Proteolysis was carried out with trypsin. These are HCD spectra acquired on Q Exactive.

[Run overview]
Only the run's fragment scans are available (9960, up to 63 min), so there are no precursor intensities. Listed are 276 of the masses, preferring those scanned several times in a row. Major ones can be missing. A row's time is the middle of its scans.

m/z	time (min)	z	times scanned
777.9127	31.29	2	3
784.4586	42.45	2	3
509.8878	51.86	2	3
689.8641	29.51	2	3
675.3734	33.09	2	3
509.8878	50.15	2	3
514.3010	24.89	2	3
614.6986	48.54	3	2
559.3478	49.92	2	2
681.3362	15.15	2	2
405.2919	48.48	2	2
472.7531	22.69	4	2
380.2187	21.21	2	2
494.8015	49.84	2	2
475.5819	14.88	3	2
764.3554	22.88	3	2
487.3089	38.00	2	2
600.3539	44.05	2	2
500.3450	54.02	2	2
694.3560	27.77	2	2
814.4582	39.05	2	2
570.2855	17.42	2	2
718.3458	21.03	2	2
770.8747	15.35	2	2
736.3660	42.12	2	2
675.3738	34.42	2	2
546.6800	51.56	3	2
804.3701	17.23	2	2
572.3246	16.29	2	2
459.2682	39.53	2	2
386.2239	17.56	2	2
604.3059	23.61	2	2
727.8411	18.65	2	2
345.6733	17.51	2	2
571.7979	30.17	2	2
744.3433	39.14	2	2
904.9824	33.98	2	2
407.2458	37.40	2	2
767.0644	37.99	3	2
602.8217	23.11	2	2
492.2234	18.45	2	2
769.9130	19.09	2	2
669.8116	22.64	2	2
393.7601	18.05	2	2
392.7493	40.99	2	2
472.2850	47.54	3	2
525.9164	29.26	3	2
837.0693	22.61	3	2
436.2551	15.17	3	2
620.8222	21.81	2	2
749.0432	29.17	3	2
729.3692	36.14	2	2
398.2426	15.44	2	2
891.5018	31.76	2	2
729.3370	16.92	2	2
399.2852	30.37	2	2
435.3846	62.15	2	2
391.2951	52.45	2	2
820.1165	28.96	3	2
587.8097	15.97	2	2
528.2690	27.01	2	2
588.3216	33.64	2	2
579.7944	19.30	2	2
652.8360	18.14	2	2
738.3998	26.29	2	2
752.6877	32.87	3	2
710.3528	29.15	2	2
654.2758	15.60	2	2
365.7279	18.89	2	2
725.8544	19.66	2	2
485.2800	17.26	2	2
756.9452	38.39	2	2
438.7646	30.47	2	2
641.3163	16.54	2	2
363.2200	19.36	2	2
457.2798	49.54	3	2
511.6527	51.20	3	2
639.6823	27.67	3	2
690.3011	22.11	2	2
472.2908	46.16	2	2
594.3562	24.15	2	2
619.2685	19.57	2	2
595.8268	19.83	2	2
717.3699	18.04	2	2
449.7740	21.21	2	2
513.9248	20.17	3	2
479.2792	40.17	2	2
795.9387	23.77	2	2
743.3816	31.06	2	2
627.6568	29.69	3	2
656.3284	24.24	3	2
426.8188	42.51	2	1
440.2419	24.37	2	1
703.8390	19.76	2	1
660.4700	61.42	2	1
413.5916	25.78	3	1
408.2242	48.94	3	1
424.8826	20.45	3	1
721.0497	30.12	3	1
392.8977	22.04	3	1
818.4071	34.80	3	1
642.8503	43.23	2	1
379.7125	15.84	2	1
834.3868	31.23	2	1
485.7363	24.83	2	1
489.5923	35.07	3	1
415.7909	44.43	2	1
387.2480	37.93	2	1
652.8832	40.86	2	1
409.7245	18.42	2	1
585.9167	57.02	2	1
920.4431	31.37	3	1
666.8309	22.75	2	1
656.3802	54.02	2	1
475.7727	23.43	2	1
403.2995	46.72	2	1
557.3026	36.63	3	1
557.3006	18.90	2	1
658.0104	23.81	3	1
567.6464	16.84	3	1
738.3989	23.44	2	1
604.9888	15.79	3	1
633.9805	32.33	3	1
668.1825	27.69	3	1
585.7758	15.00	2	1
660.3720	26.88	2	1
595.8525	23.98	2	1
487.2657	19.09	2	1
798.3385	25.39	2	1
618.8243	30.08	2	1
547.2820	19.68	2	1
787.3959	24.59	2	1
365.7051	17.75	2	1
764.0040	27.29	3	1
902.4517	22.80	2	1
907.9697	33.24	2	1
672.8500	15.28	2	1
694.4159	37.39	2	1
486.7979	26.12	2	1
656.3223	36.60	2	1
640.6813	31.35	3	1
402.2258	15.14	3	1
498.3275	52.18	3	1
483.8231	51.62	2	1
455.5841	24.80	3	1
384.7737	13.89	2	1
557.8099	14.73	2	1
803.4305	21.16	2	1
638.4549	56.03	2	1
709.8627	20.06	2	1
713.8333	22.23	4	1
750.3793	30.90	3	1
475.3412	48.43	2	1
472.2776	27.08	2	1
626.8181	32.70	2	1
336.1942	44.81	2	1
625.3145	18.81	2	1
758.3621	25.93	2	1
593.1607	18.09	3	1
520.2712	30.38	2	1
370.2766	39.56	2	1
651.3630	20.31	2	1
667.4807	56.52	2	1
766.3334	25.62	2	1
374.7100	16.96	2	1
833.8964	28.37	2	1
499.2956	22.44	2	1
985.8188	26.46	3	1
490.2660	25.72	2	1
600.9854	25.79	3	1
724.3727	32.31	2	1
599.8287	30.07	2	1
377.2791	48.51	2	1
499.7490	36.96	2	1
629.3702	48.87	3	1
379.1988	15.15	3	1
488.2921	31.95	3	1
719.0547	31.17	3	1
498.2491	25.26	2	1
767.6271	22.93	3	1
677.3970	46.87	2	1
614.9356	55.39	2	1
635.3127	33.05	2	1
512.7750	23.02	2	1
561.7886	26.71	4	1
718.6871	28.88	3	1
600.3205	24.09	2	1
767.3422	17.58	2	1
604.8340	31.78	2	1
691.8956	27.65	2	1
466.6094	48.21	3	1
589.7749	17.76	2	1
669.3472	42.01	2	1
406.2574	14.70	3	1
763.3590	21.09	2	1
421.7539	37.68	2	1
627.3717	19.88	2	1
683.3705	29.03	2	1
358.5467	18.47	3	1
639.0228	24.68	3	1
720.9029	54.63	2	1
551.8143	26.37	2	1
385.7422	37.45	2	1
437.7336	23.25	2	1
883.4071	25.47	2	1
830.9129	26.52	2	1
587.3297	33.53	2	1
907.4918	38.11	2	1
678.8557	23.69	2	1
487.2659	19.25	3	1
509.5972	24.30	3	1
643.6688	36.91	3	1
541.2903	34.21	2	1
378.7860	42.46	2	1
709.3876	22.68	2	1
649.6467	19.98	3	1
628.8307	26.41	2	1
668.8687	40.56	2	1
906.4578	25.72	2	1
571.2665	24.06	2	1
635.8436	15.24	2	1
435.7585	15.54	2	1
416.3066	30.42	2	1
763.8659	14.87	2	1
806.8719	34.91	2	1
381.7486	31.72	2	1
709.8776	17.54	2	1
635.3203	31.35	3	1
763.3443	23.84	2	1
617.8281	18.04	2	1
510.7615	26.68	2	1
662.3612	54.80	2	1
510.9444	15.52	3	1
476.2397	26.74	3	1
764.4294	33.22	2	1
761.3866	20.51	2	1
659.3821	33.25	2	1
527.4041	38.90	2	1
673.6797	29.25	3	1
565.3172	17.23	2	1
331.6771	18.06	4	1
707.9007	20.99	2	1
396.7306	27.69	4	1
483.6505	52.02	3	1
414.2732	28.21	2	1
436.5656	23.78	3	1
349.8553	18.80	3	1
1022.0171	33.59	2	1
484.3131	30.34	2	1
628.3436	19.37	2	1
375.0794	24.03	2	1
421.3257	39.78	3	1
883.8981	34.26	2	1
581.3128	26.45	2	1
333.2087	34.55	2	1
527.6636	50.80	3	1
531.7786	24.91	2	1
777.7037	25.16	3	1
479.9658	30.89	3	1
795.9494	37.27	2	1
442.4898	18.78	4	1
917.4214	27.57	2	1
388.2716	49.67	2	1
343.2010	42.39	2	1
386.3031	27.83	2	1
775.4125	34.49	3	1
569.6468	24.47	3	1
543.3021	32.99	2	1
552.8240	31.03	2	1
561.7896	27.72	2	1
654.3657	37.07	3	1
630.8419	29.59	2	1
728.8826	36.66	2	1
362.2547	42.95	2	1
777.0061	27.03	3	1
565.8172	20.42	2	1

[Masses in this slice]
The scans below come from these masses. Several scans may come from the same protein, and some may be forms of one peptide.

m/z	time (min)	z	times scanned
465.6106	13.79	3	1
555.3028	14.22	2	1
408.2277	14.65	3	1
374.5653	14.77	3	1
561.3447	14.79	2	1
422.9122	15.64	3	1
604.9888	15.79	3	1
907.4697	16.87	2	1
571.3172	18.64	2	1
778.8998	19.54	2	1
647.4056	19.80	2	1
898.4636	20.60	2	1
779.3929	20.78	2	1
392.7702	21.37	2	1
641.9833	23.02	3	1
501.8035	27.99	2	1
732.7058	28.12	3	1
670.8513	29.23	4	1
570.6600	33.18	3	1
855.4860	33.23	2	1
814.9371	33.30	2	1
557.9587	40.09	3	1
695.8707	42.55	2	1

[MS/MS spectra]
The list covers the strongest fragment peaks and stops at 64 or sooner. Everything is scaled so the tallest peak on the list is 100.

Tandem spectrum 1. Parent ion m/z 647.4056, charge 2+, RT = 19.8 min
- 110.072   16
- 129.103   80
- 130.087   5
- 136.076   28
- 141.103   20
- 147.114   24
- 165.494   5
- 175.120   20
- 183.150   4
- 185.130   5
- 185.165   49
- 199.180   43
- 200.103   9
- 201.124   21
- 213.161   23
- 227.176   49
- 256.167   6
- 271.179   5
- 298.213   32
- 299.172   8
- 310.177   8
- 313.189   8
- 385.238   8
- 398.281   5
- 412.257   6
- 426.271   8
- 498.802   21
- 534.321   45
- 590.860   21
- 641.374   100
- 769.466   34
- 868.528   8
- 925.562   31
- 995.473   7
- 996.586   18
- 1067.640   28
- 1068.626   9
Peaks accounted for: y1 +R 175.120; y7 641.374; y8 +K 769.466; y8^2 385.238; y9 +V 868.528; y10 +G 925.562; y11 +A 996.586; y11^2 498.802; y12 +A 1067.640; y12^2 534.321; y13^2 +L 590.860; b2 +LL 227.176; b3 +A 298.213; b5 +AG 426.271; a2 199.180; internal-LA 185.130; internal-AAG 200.103; internal-LAA 256.167; internal-AAGV 299.172; internal-LAAG 313.189
Putative IDs:
#1 LLAAGVKPAGLGAR: 0.99

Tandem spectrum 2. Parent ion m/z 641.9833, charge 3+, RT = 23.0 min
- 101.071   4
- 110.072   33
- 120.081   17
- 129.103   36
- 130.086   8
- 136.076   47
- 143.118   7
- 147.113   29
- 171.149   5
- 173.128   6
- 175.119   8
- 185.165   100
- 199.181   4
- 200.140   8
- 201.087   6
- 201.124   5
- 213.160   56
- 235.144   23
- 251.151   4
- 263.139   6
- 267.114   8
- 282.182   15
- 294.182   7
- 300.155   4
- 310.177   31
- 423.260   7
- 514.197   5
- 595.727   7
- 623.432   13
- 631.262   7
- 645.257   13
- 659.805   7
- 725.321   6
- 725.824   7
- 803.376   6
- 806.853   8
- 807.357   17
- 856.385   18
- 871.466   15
Peaks accounted for: y1 +K 147.113; y2 +Y 310.177; y3 +I 423.260; y11^2 659.805; y12^2 +M 725.321; y13^2 +Y 806.853; y14^2 +V 856.385; b2 +LV 213.160; y1-H2O 129.103; y1-NH3 130.086; a2 185.165; internal-VY-CO 235.144; internal-HI 251.151; internal-VY 263.139; immonium H 110.072; immonium Y 136.076; y12^2 M+1 725.824
Putative IDs:
#1 LVVYMGDDERGEHIYK: 0.90

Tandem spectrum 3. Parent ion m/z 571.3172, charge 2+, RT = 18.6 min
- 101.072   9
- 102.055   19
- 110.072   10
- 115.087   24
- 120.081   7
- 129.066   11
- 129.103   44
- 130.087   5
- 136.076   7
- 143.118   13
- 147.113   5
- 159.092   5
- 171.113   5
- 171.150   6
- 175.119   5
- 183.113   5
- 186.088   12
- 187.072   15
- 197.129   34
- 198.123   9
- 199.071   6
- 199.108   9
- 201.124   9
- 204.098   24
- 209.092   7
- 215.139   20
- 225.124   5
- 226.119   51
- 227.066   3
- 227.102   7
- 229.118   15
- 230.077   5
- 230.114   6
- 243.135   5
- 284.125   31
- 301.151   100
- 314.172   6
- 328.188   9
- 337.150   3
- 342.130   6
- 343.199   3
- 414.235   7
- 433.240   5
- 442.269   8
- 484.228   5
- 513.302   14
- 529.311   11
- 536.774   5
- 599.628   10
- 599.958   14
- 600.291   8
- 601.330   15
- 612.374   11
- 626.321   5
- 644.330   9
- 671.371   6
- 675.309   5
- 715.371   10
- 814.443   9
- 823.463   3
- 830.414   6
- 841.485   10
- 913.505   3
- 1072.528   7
Peaks accounted for: y2 +QG 204.098; y3 +P 301.151; b2 +GI 171.113; b4 +KD 414.235; b5 +V 513.302; b6 +V 612.374; b8 +TQ 841.485; y2-H2O 186.088; y2-NH3 187.072; y3-NH3 284.125; b8-H2O 823.463; a2 143.118; internal-DVV 314.172; internal-KDV 343.199; internal-KDVV 442.269; immonium Q 101.072
Putative IDs:
#1 GIKDVVTQPQG: 0.99

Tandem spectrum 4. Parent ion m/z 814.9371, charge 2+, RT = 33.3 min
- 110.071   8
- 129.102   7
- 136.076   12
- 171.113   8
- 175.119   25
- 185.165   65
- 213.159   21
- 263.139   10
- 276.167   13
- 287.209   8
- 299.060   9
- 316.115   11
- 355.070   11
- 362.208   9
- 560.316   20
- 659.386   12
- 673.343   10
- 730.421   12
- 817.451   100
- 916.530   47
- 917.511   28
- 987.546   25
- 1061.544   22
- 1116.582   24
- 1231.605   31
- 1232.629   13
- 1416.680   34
Peaks accounted for: y1 +R 175.119; y5 560.316; y6 +V 659.386; y7 +A 730.421; y8 +S 817.451; y9 +V 916.530; y10 +A 987.546; y11 +E 1116.582; y12 +D 1231.605; y14 +GQ 1416.680; b2 +VI 213.159; a2 185.165; internal-IG 171.113; internal-DEA 316.115
Putative IDs:
#1 VIGQDEAVSAVSNAIR: 0.99

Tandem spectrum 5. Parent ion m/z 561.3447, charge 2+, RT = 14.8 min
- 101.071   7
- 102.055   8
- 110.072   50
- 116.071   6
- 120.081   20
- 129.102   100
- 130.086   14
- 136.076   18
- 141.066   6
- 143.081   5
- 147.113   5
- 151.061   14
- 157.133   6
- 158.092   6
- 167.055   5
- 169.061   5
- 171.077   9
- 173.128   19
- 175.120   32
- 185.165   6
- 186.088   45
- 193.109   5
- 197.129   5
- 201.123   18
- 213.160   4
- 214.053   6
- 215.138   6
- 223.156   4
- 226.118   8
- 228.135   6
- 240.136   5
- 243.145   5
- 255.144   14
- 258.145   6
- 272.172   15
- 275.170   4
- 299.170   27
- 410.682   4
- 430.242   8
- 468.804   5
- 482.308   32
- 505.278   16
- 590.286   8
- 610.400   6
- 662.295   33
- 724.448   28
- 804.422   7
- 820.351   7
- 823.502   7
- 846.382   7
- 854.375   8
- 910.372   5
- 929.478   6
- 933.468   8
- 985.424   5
Peaks accounted for: y1 +R 175.120; y2 +P 272.172; y4 +PL 482.308; y5 +K 610.400; y6 +N 724.448; y7 +V 823.502; y8^2 +L 468.804; b2 +AN 186.088; b3 +L 299.170; y2-NH3 255.144; b2-NH3 169.061; a2 158.092
Putative IDs:
#1 ANLVNKPLPR: 0.99

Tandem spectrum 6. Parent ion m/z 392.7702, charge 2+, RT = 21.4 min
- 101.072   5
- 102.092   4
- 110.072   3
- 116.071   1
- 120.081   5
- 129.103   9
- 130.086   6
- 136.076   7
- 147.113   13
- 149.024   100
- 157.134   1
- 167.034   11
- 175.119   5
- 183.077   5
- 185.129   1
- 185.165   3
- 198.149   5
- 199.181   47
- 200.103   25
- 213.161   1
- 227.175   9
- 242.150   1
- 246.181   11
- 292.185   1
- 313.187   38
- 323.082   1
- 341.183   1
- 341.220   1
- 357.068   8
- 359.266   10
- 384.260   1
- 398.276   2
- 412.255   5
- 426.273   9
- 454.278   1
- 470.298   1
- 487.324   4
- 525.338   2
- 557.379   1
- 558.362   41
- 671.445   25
Peaks accounted for: y1 +K 147.113; y3 +VL 359.266; y4 +Q 487.324; y5 +A 558.362; y6 +L 671.445; b2 +IL 227.175; b4 +AQ 426.273; b5 +V 525.338; y1-H2O 129.103; y1-NH3 130.086; y4-NH3 470.298; a2 199.181; a4 398.276; internal-LAQ 313.187; internal-QVL 341.220; internal-LAQV 412.255; immonium Q 101.072
Putative IDs:
#1 ILAQVLK: 0.99

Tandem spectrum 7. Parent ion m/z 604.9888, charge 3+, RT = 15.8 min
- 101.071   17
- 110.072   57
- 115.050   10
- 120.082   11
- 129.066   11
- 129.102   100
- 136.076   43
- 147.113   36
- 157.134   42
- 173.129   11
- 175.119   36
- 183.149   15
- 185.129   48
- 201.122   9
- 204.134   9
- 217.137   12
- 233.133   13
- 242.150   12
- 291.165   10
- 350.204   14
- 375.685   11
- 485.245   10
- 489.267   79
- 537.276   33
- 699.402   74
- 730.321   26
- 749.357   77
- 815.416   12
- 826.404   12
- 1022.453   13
Peaks accounted for: y1 +K 147.113; y2 +G 204.134; y3 +S 291.165; y5 +PT 489.267; y7 +PL 699.402; y7^2 350.204; y1-H2O 129.102; a1 101.071
Putative IDs:
#1 QKSDIVSNGGQPLPTSGK: 0.90

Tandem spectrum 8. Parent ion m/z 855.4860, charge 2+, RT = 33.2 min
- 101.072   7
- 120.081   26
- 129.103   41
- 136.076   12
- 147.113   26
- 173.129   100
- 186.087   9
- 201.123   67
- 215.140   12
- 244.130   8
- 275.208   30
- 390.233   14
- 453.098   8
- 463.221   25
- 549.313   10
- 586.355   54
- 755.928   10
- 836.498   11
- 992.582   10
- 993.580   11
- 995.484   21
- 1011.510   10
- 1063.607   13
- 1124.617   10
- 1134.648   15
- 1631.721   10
Peaks accounted for: y1 +K 147.113; y2 +K 275.208; y3 +D 390.233; y5 +PV 586.355; y7 +HL 836.498; y9 +GV 992.582; y10 +A 1063.607; y11 +A 1134.648; b2 +TV 201.123; b4 +FD 463.221; b10 1011.510; b11 +L 1124.617; y1-H2O 129.103; a2 173.129; internal-DK 244.130; immonium F 120.081; y9 M+1 993.580
Putative IDs:
#1 TVFDLAAGVHLPVDKK: 0.99

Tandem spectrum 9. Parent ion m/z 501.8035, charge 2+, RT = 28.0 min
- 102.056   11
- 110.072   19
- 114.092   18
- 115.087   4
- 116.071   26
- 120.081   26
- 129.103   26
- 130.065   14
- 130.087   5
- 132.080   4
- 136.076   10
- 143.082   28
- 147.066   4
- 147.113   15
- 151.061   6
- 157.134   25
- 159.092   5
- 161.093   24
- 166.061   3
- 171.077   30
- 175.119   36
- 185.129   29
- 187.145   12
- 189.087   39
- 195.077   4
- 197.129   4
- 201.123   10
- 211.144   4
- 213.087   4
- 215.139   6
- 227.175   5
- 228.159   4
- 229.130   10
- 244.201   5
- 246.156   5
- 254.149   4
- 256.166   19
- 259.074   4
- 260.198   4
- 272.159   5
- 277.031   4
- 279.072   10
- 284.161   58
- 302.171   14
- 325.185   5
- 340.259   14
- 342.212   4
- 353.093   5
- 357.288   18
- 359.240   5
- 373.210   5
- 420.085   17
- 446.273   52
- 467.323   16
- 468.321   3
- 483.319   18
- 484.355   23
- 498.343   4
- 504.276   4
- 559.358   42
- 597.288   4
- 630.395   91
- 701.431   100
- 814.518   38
Peaks accounted for: y1 +R 175.119; y2 +A 246.156; y3 +L 359.240; y4 +S 446.273; y5 +L 559.358; y6 +A 630.395; y7 +A 701.431; y8 +L 814.518; b2 +ST 189.087; b3 +L 302.171; b4 +A 373.210; y2-NH3 229.130; y3-NH3 342.212; b2-H2O 171.077; b3-H2O 284.161; a2 161.093; internal-AA-CO 115.087; internal-AA 143.082; internal-LA-CO 157.134; internal-LA 185.129; internal-TL-CO 187.145; internal-TL-H2O 197.129; internal-LS 201.123; internal-TL 215.139; internal-ALS-H2O 254.149; internal-LAA 256.166; internal-ALS 272.159
Putative IDs:
#1 STLAALSLAR: 0.99

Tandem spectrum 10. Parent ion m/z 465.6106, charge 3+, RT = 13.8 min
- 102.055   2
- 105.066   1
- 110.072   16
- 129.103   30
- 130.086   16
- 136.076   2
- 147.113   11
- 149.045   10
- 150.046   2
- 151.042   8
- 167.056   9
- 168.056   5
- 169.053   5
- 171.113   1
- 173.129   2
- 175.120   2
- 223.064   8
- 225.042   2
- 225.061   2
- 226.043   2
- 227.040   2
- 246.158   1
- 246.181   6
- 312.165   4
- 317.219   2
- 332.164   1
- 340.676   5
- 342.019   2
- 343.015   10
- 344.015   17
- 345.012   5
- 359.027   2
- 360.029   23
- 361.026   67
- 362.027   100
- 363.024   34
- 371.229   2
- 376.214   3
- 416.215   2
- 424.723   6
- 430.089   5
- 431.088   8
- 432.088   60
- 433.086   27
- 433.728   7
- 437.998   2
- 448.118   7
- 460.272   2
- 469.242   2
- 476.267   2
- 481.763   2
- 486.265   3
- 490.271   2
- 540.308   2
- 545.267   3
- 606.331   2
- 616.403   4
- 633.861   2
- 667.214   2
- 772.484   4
Peaks accounted for: y1 +K 147.113; y2 +V 246.181; y3 +A 317.219; y6 +SIV 616.403; y8 +GV 772.484; y13^2 633.861; b5 486.265; b6^2 +H 312.165; b7^2 +G 340.676; b9^2 +VS 433.728; b10^2 +I 490.271; y1-H2O 129.103; y1-NH3 130.086; b5-NH3 469.242; b7-NH3^2 332.164; b9-H2O^2 424.723; b10-NH3^2 481.763; immonium H 110.072
Putative IDs:
#1 KSQAAHGVSIVAVK: 0.99

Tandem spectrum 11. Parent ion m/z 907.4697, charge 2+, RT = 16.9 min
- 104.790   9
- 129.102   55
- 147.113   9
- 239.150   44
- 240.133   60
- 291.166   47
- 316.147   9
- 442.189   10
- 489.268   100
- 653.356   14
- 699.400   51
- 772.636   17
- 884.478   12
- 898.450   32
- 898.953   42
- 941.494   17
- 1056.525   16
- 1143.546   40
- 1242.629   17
Against scan 7, the neutral mass is about 0.98 Da heavier. Recurring here: that scan's y1, y3, y5 and y7.
Peaks accounted for: y1 +K 147.113; y3 +SG 291.166; y5 +PT 489.268; y7 +PL 699.400; y9 +GQ 884.478; y10 +G 941.494; y11 +N[Deamidated] 1056.525; y12 +S 1143.546; y13 +V 1242.629; y1-H2O 129.102; b2-H2O 239.150; b2-NH3 240.133; b4-NH3 442.189; b6-H2O 653.356; precursor-H2O^2 898.450; precursor-NH3^2 898.953; internal-SDI 316.147
Putative IDs:
#1 QKSDIVSN[Deamidated]GGQPLPTSGK: 0.99

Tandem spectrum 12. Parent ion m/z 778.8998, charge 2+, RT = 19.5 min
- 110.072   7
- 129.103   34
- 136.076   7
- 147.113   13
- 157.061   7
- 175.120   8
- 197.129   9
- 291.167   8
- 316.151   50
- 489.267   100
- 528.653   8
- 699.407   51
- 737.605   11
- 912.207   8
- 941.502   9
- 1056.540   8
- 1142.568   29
Against scan 7, this peptide measures about 256.16 Da lighter. Recurring here: scan 7's y1, y3, y5 and y7.
Peaks accounted for: y1 +K 147.113; y3 +SG 291.167; y5 +PT 489.267; y7 +PL 699.407; y10 +GGQ 941.502; y12 +SN 1142.568; b3 +SDI 316.151; y1-H2O 129.103
Putative IDs:
#1 SDIVSNGGQPLPTSGK: 0.90

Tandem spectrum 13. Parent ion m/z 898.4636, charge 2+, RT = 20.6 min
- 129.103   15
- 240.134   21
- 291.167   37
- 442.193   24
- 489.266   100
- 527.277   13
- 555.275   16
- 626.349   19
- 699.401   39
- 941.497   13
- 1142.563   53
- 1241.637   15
Compared with scan 7, this peptide measures about 17.03 Da lighter. Recurring here: scan 7's y3, y5 and y7.
Peaks accounted for: y3 +SGK 291.167; y5 +PT 489.266; y7 +PL 699.401; y10 +GGQ 941.497; y12 +SN 1142.563; y13 +V 1241.637; b2 +[Gln->pyro-Glu]-QK 240.134; b4 +SD 442.193; b5 +I 555.275; y1-H2O 129.103; a5 527.277
Putative IDs:
#1 [Gln->pyro-Glu]-QKSDIVSNGGQPLPTSGK: 0.90

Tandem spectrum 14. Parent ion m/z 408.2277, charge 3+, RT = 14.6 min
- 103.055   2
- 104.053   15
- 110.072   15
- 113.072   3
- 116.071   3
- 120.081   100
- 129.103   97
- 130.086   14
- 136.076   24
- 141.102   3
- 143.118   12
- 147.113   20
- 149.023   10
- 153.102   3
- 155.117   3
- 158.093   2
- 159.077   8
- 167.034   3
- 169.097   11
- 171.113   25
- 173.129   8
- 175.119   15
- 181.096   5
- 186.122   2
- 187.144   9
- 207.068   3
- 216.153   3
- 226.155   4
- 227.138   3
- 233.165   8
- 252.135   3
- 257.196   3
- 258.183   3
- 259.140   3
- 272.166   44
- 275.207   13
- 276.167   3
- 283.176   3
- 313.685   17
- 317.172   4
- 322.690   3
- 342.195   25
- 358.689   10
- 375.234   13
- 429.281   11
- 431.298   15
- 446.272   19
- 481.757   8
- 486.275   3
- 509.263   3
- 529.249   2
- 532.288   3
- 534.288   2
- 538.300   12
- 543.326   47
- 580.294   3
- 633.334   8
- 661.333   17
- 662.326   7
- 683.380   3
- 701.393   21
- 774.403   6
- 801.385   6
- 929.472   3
Peaks accounted for: y1 +K 147.113; y2 +K 275.207; y4 +GV 431.298; y4^2 216.153; y8^2 481.757; y9^2 +L 538.300; b4 532.288; b5 +E 661.333; y1-H2O 129.103; y1-NH3 130.086; y2-H2O 257.196; y2-NH3 258.183; a2 233.165; a5 633.334; immonium M 104.053; immonium F 120.081
Putative IDs:
#1 FLRDEMGVKK: 0.99
Likely interfering peptide: IGTPAVTR [z=2] - b2 171.113; y1 175.119; y2 276.167; y3 375.234; y4 446.272; y5 543.326; y7 701.393

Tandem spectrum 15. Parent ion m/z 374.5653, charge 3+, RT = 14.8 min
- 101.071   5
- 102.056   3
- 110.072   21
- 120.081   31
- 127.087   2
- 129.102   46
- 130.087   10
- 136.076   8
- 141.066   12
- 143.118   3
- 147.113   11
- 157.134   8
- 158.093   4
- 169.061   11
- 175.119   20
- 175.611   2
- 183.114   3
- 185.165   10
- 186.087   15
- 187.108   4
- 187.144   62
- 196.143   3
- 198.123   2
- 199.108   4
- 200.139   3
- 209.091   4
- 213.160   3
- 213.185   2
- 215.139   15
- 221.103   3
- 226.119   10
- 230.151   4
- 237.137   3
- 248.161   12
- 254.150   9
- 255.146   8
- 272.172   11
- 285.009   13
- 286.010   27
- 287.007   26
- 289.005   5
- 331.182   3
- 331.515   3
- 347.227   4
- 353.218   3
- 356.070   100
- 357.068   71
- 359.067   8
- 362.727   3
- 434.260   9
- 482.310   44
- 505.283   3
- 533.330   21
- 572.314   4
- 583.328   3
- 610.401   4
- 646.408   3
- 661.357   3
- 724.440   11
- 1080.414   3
The same neutral mass as scan 5, at another charge and at about the same time. Shared peaks include scan 5's b2, y1, y2, y4, y5 and y6.
Peaks accounted for: y1 +R 175.119; y2 +P 272.172; y4 +PL 482.310; y5 +K 610.401; y6 +N 724.440; y6^2 362.727; b2 +AN 186.087; y2-NH3 255.146; b2-NH3 169.061; a2 158.093
Putative IDs:
#1 ANLVNKPLPR: 0.99

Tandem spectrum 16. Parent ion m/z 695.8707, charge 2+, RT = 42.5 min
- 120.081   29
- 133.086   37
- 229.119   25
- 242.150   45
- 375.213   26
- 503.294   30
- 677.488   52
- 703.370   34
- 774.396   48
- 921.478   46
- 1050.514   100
Peaks accounted for: y4 503.294; y6 +EA 703.370; y7 +A 774.396; y8 +F 921.478; y9 +E 1050.514; b3 +AGI 242.150; internal-VE 229.119; immonium F 120.081
Putative IDs:
#1 AGIVEFAEALSQR: 0.99

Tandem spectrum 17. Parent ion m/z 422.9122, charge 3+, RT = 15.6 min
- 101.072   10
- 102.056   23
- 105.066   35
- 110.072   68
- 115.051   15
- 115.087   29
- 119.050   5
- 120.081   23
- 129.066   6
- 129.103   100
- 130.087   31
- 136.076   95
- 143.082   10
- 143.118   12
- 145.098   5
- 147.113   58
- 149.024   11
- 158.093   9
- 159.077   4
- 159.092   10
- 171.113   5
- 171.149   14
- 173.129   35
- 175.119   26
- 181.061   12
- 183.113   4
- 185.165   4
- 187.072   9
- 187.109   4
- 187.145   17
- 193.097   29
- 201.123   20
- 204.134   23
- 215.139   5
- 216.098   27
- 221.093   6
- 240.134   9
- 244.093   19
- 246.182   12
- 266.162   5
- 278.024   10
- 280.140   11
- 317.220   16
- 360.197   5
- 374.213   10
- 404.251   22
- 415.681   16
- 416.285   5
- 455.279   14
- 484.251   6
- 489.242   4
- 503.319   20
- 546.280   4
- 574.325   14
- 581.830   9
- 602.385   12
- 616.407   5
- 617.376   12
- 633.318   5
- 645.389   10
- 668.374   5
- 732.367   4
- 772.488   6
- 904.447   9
Against scan 10, this peptide measures about 128.10 Da lighter. The peaks in common include scan 10's y1, y2, y3, y6 and y8.
Peaks accounted for: y1 +K 147.113; y2 +V 246.182; y3 +A 317.220; y4 +V 416.285; y6 +SI 616.407; y8 +GV 772.488; y9^2 +H 455.279; b2 +SQ 216.098; y1-H2O 129.103; y1-NH3 130.087; y12-NH3^2 581.830; b7-H2O 633.318; internal-AAH 280.140; immonium Q 101.072; immonium H 110.072
Putative IDs:
#1 SQAAHGVSIVAVK: 0.98

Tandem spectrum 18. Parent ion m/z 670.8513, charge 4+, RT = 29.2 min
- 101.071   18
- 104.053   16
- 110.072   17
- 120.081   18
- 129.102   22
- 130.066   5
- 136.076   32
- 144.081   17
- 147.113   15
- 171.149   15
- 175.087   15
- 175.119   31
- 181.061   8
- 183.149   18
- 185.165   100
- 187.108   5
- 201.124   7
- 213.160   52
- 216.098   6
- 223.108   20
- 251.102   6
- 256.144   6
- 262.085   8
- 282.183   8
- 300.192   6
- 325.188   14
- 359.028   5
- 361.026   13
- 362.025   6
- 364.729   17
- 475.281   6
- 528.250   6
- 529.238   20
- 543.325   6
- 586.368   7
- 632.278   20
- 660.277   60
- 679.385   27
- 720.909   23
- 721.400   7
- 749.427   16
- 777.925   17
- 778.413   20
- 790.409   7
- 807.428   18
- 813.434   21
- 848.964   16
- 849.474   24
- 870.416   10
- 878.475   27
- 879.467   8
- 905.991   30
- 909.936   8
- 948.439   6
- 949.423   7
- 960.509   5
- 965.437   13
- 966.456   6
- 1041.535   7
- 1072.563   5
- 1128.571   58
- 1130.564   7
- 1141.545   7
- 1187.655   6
Peaks accounted for: none made
Putative IDs: no confident match

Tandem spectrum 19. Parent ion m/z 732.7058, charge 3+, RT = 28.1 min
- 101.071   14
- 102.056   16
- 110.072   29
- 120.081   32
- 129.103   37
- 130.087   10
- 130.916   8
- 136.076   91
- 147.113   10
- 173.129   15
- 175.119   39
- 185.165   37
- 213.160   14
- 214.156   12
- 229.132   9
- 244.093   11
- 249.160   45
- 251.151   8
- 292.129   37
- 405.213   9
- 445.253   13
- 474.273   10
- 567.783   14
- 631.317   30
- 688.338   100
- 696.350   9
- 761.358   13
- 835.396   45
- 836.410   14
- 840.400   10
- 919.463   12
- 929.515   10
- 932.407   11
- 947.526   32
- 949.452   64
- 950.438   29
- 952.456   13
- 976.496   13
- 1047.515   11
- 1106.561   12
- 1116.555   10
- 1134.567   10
Peaks accounted for: y1 +R 175.119; y4 +QAA 445.253; y6 +GE 631.317; y7 +G 688.338; y8 +F 835.396; y9 +N 949.452; b3 +IYQ 405.213; b10 1134.567; b10^2 567.783; y2-NH3 229.132; y15-NH3^2 761.358; b10-H2O 1116.555; a2 249.160; internal-GGE 244.093; internal-YQ 292.129; immonium Q 101.071; immonium E 102.056; immonium F 120.081; immonium Y 136.076
Putative IDs:
#1 IYQRPFGGQSLNFGGEQAAR: 0.99

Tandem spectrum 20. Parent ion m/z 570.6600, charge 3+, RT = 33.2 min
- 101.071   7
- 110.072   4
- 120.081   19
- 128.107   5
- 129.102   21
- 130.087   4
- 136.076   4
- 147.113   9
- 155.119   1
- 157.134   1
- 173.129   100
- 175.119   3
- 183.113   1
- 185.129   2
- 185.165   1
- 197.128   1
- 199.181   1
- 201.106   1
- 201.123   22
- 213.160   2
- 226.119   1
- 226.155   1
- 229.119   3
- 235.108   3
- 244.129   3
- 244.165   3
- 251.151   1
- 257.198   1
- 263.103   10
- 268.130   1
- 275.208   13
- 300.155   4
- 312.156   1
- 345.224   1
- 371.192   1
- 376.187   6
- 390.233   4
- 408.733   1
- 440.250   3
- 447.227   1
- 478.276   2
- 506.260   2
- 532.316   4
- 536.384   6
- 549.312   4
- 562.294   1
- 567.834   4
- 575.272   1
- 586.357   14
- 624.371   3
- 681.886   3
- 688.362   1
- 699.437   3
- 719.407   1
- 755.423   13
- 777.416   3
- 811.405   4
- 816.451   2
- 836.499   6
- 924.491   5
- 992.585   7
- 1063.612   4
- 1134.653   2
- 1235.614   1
The same neutral mass as scan 8, at another charge and at about the same time. Shared peaks include scan 8's y1, y2, y3, y5, y7, y9, y10 and y11.
Peaks accounted for: y1 +K 147.113; y2 +K 275.208; y3 +D 390.233; y5 +PV 586.357; y6 +L 699.437; y7 +H 836.499; y9 +GV 992.585; y10 +A 1063.612; y10^2 532.316; y11 +A 1134.653; y11^2 567.834; y12^2 +L 624.371; y13^2 +D 681.886; y14^2 +F 755.423; b2 +TV 201.123; b10^2 506.260; y1-H2O 129.102; y1-NH3 130.087; y2-H2O 257.198; b2-H2O 183.113; a2 173.129; internal-LA-CO 157.134; internal-LA 185.129; internal-PV 197.128; internal-DL 229.119; internal-FD-CO 235.108; internal-DK 244.129; internal-HL 251.151; internal-FD 263.103; internal-DLA 300.155; internal-PVD 312.156; internal-DLAA 371.192; internal-FDL 376.187; internal-PVDK 440.250; immonium H 110.072; immonium F 120.081
Putative IDs:
#1 TVFDLAAGVHLPVDKK: 0.99

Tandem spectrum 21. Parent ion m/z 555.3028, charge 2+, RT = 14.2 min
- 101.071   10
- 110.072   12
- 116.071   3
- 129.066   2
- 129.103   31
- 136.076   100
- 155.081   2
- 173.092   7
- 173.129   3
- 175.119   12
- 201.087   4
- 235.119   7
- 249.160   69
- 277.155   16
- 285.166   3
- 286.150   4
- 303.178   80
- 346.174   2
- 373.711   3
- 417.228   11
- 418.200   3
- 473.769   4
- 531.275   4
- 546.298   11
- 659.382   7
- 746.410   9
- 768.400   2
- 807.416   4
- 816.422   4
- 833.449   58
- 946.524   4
Peaks accounted for: y1 +R 175.119; y2 +Q 303.178; y3 +D 418.200; y4 +K 546.298; y5 +L 659.382; y6 +S 746.410; y6^2 373.711; y7 +S 833.449; y7^2 417.228; y8 +L 946.524; y8^2 473.769; b2 +YL 277.155; b7 807.416; y2-H2O 285.166; y2-NH3 286.150; y7-NH3 816.422; b3-H2O 346.174; a2 249.160; immonium Q 101.071; immonium Y 136.076
Putative IDs:
#1 YLSSLKDQR: 0.99

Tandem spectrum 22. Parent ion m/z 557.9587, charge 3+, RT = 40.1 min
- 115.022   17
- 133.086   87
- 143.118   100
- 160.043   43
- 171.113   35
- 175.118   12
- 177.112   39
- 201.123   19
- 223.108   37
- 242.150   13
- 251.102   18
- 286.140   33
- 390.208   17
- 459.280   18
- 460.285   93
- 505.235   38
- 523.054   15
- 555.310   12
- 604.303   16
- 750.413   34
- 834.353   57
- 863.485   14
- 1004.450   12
Peaks accounted for: y1 +R 175.118; y3 +QS 390.208; y4 +D 505.235; y5 +V 604.303; y7 +DD 834.353; y9 +AV 1004.450; b2 +AV 171.113; b3 +D 286.140; b6 +IVG 555.310; a2 143.118; internal-GIA 242.150
Putative IDs:
#1 AVDIVGIAVDDVDQSR: 0.99

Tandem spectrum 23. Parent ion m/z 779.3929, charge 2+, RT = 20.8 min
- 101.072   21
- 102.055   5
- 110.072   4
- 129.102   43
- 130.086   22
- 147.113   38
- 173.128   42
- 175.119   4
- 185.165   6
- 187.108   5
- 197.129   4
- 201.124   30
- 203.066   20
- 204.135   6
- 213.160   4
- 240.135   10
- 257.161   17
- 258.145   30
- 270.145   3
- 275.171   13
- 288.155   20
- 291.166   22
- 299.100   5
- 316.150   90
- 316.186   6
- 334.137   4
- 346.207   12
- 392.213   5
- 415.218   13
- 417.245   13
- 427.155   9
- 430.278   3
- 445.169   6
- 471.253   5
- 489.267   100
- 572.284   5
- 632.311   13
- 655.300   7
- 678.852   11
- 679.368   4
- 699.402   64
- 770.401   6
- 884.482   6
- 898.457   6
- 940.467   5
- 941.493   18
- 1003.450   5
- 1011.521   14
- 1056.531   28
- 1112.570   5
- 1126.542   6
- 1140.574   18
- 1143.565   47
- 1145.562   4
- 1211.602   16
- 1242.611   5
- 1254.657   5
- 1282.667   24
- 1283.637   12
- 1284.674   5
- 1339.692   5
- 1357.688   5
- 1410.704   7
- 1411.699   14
Against scan 12, the neutral mass is about 0.99 Da heavier. Recurring here: that scan's b3, y1, y3, y5 and y7. Moved by the same mass: scan 12's y12 to 1143.565.
Peaks accounted for: y1 +K 147.113; y2 +G 204.135; y3 +S 291.166; y4 +T 392.213; y5 +P 489.267; y7 +PL 699.402; y9 +GQ 884.482; y10^2 +G 471.253; y11 +N[Deamidated] 1056.531; y12 +S 1143.565; y12^2 572.284; b2 +SD 203.066; b3 +I 316.150; b4 +V 415.218; y1-H2O 129.102; y1-NH3 130.086; y2-NH3 187.108; y12-NH3 1126.542; a3 288.155; internal-IV-CO 185.165; internal-IV 213.160; immonium Q 101.072
Putative IDs:
#1 SDIVSN[Deamidated]GGQPLPTSGK: 0.98

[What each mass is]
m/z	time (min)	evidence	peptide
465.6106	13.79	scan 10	KSQAAHGVSIVAVK
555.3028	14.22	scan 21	YLSSLKDQR
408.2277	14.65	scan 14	FLRDEMGVKK
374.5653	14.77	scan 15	ANLVNKPLPR
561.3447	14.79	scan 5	ANLVNKPLPR
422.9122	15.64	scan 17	SQAAHGVSIVAVK
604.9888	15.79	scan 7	QKSDIVSNGGQPLPTSGK
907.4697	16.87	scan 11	QKSDIVSN[Deamidated]GGQPLPTSGK
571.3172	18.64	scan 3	GIKDVVTQPQG
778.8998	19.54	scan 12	SDIVSNGGQPLPTSGK
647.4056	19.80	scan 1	LLAAGVKPAGLGAR
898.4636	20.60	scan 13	[Gln->pyro-Glu]-QKSDIVSNGGQPLPTSGK
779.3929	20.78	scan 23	SDIVSN[Deamidated]GGQPLPTSGK
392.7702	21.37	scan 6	ILAQVLK
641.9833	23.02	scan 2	LVVYMGDDERGEHIYK
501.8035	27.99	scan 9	STLAALSLAR
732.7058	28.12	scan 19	IYQRPFGGQSLNFGGEQAAR
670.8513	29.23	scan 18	no label
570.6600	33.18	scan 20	TVFDLAAGVHLPVDKK
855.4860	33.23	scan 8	TVFDLAAGVHLPVDKK
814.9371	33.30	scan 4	VIGQDEAVSAVSNAIR
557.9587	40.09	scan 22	AVDIVGIAVDDVDQSR
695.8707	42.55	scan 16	AGIVEFAEALSQR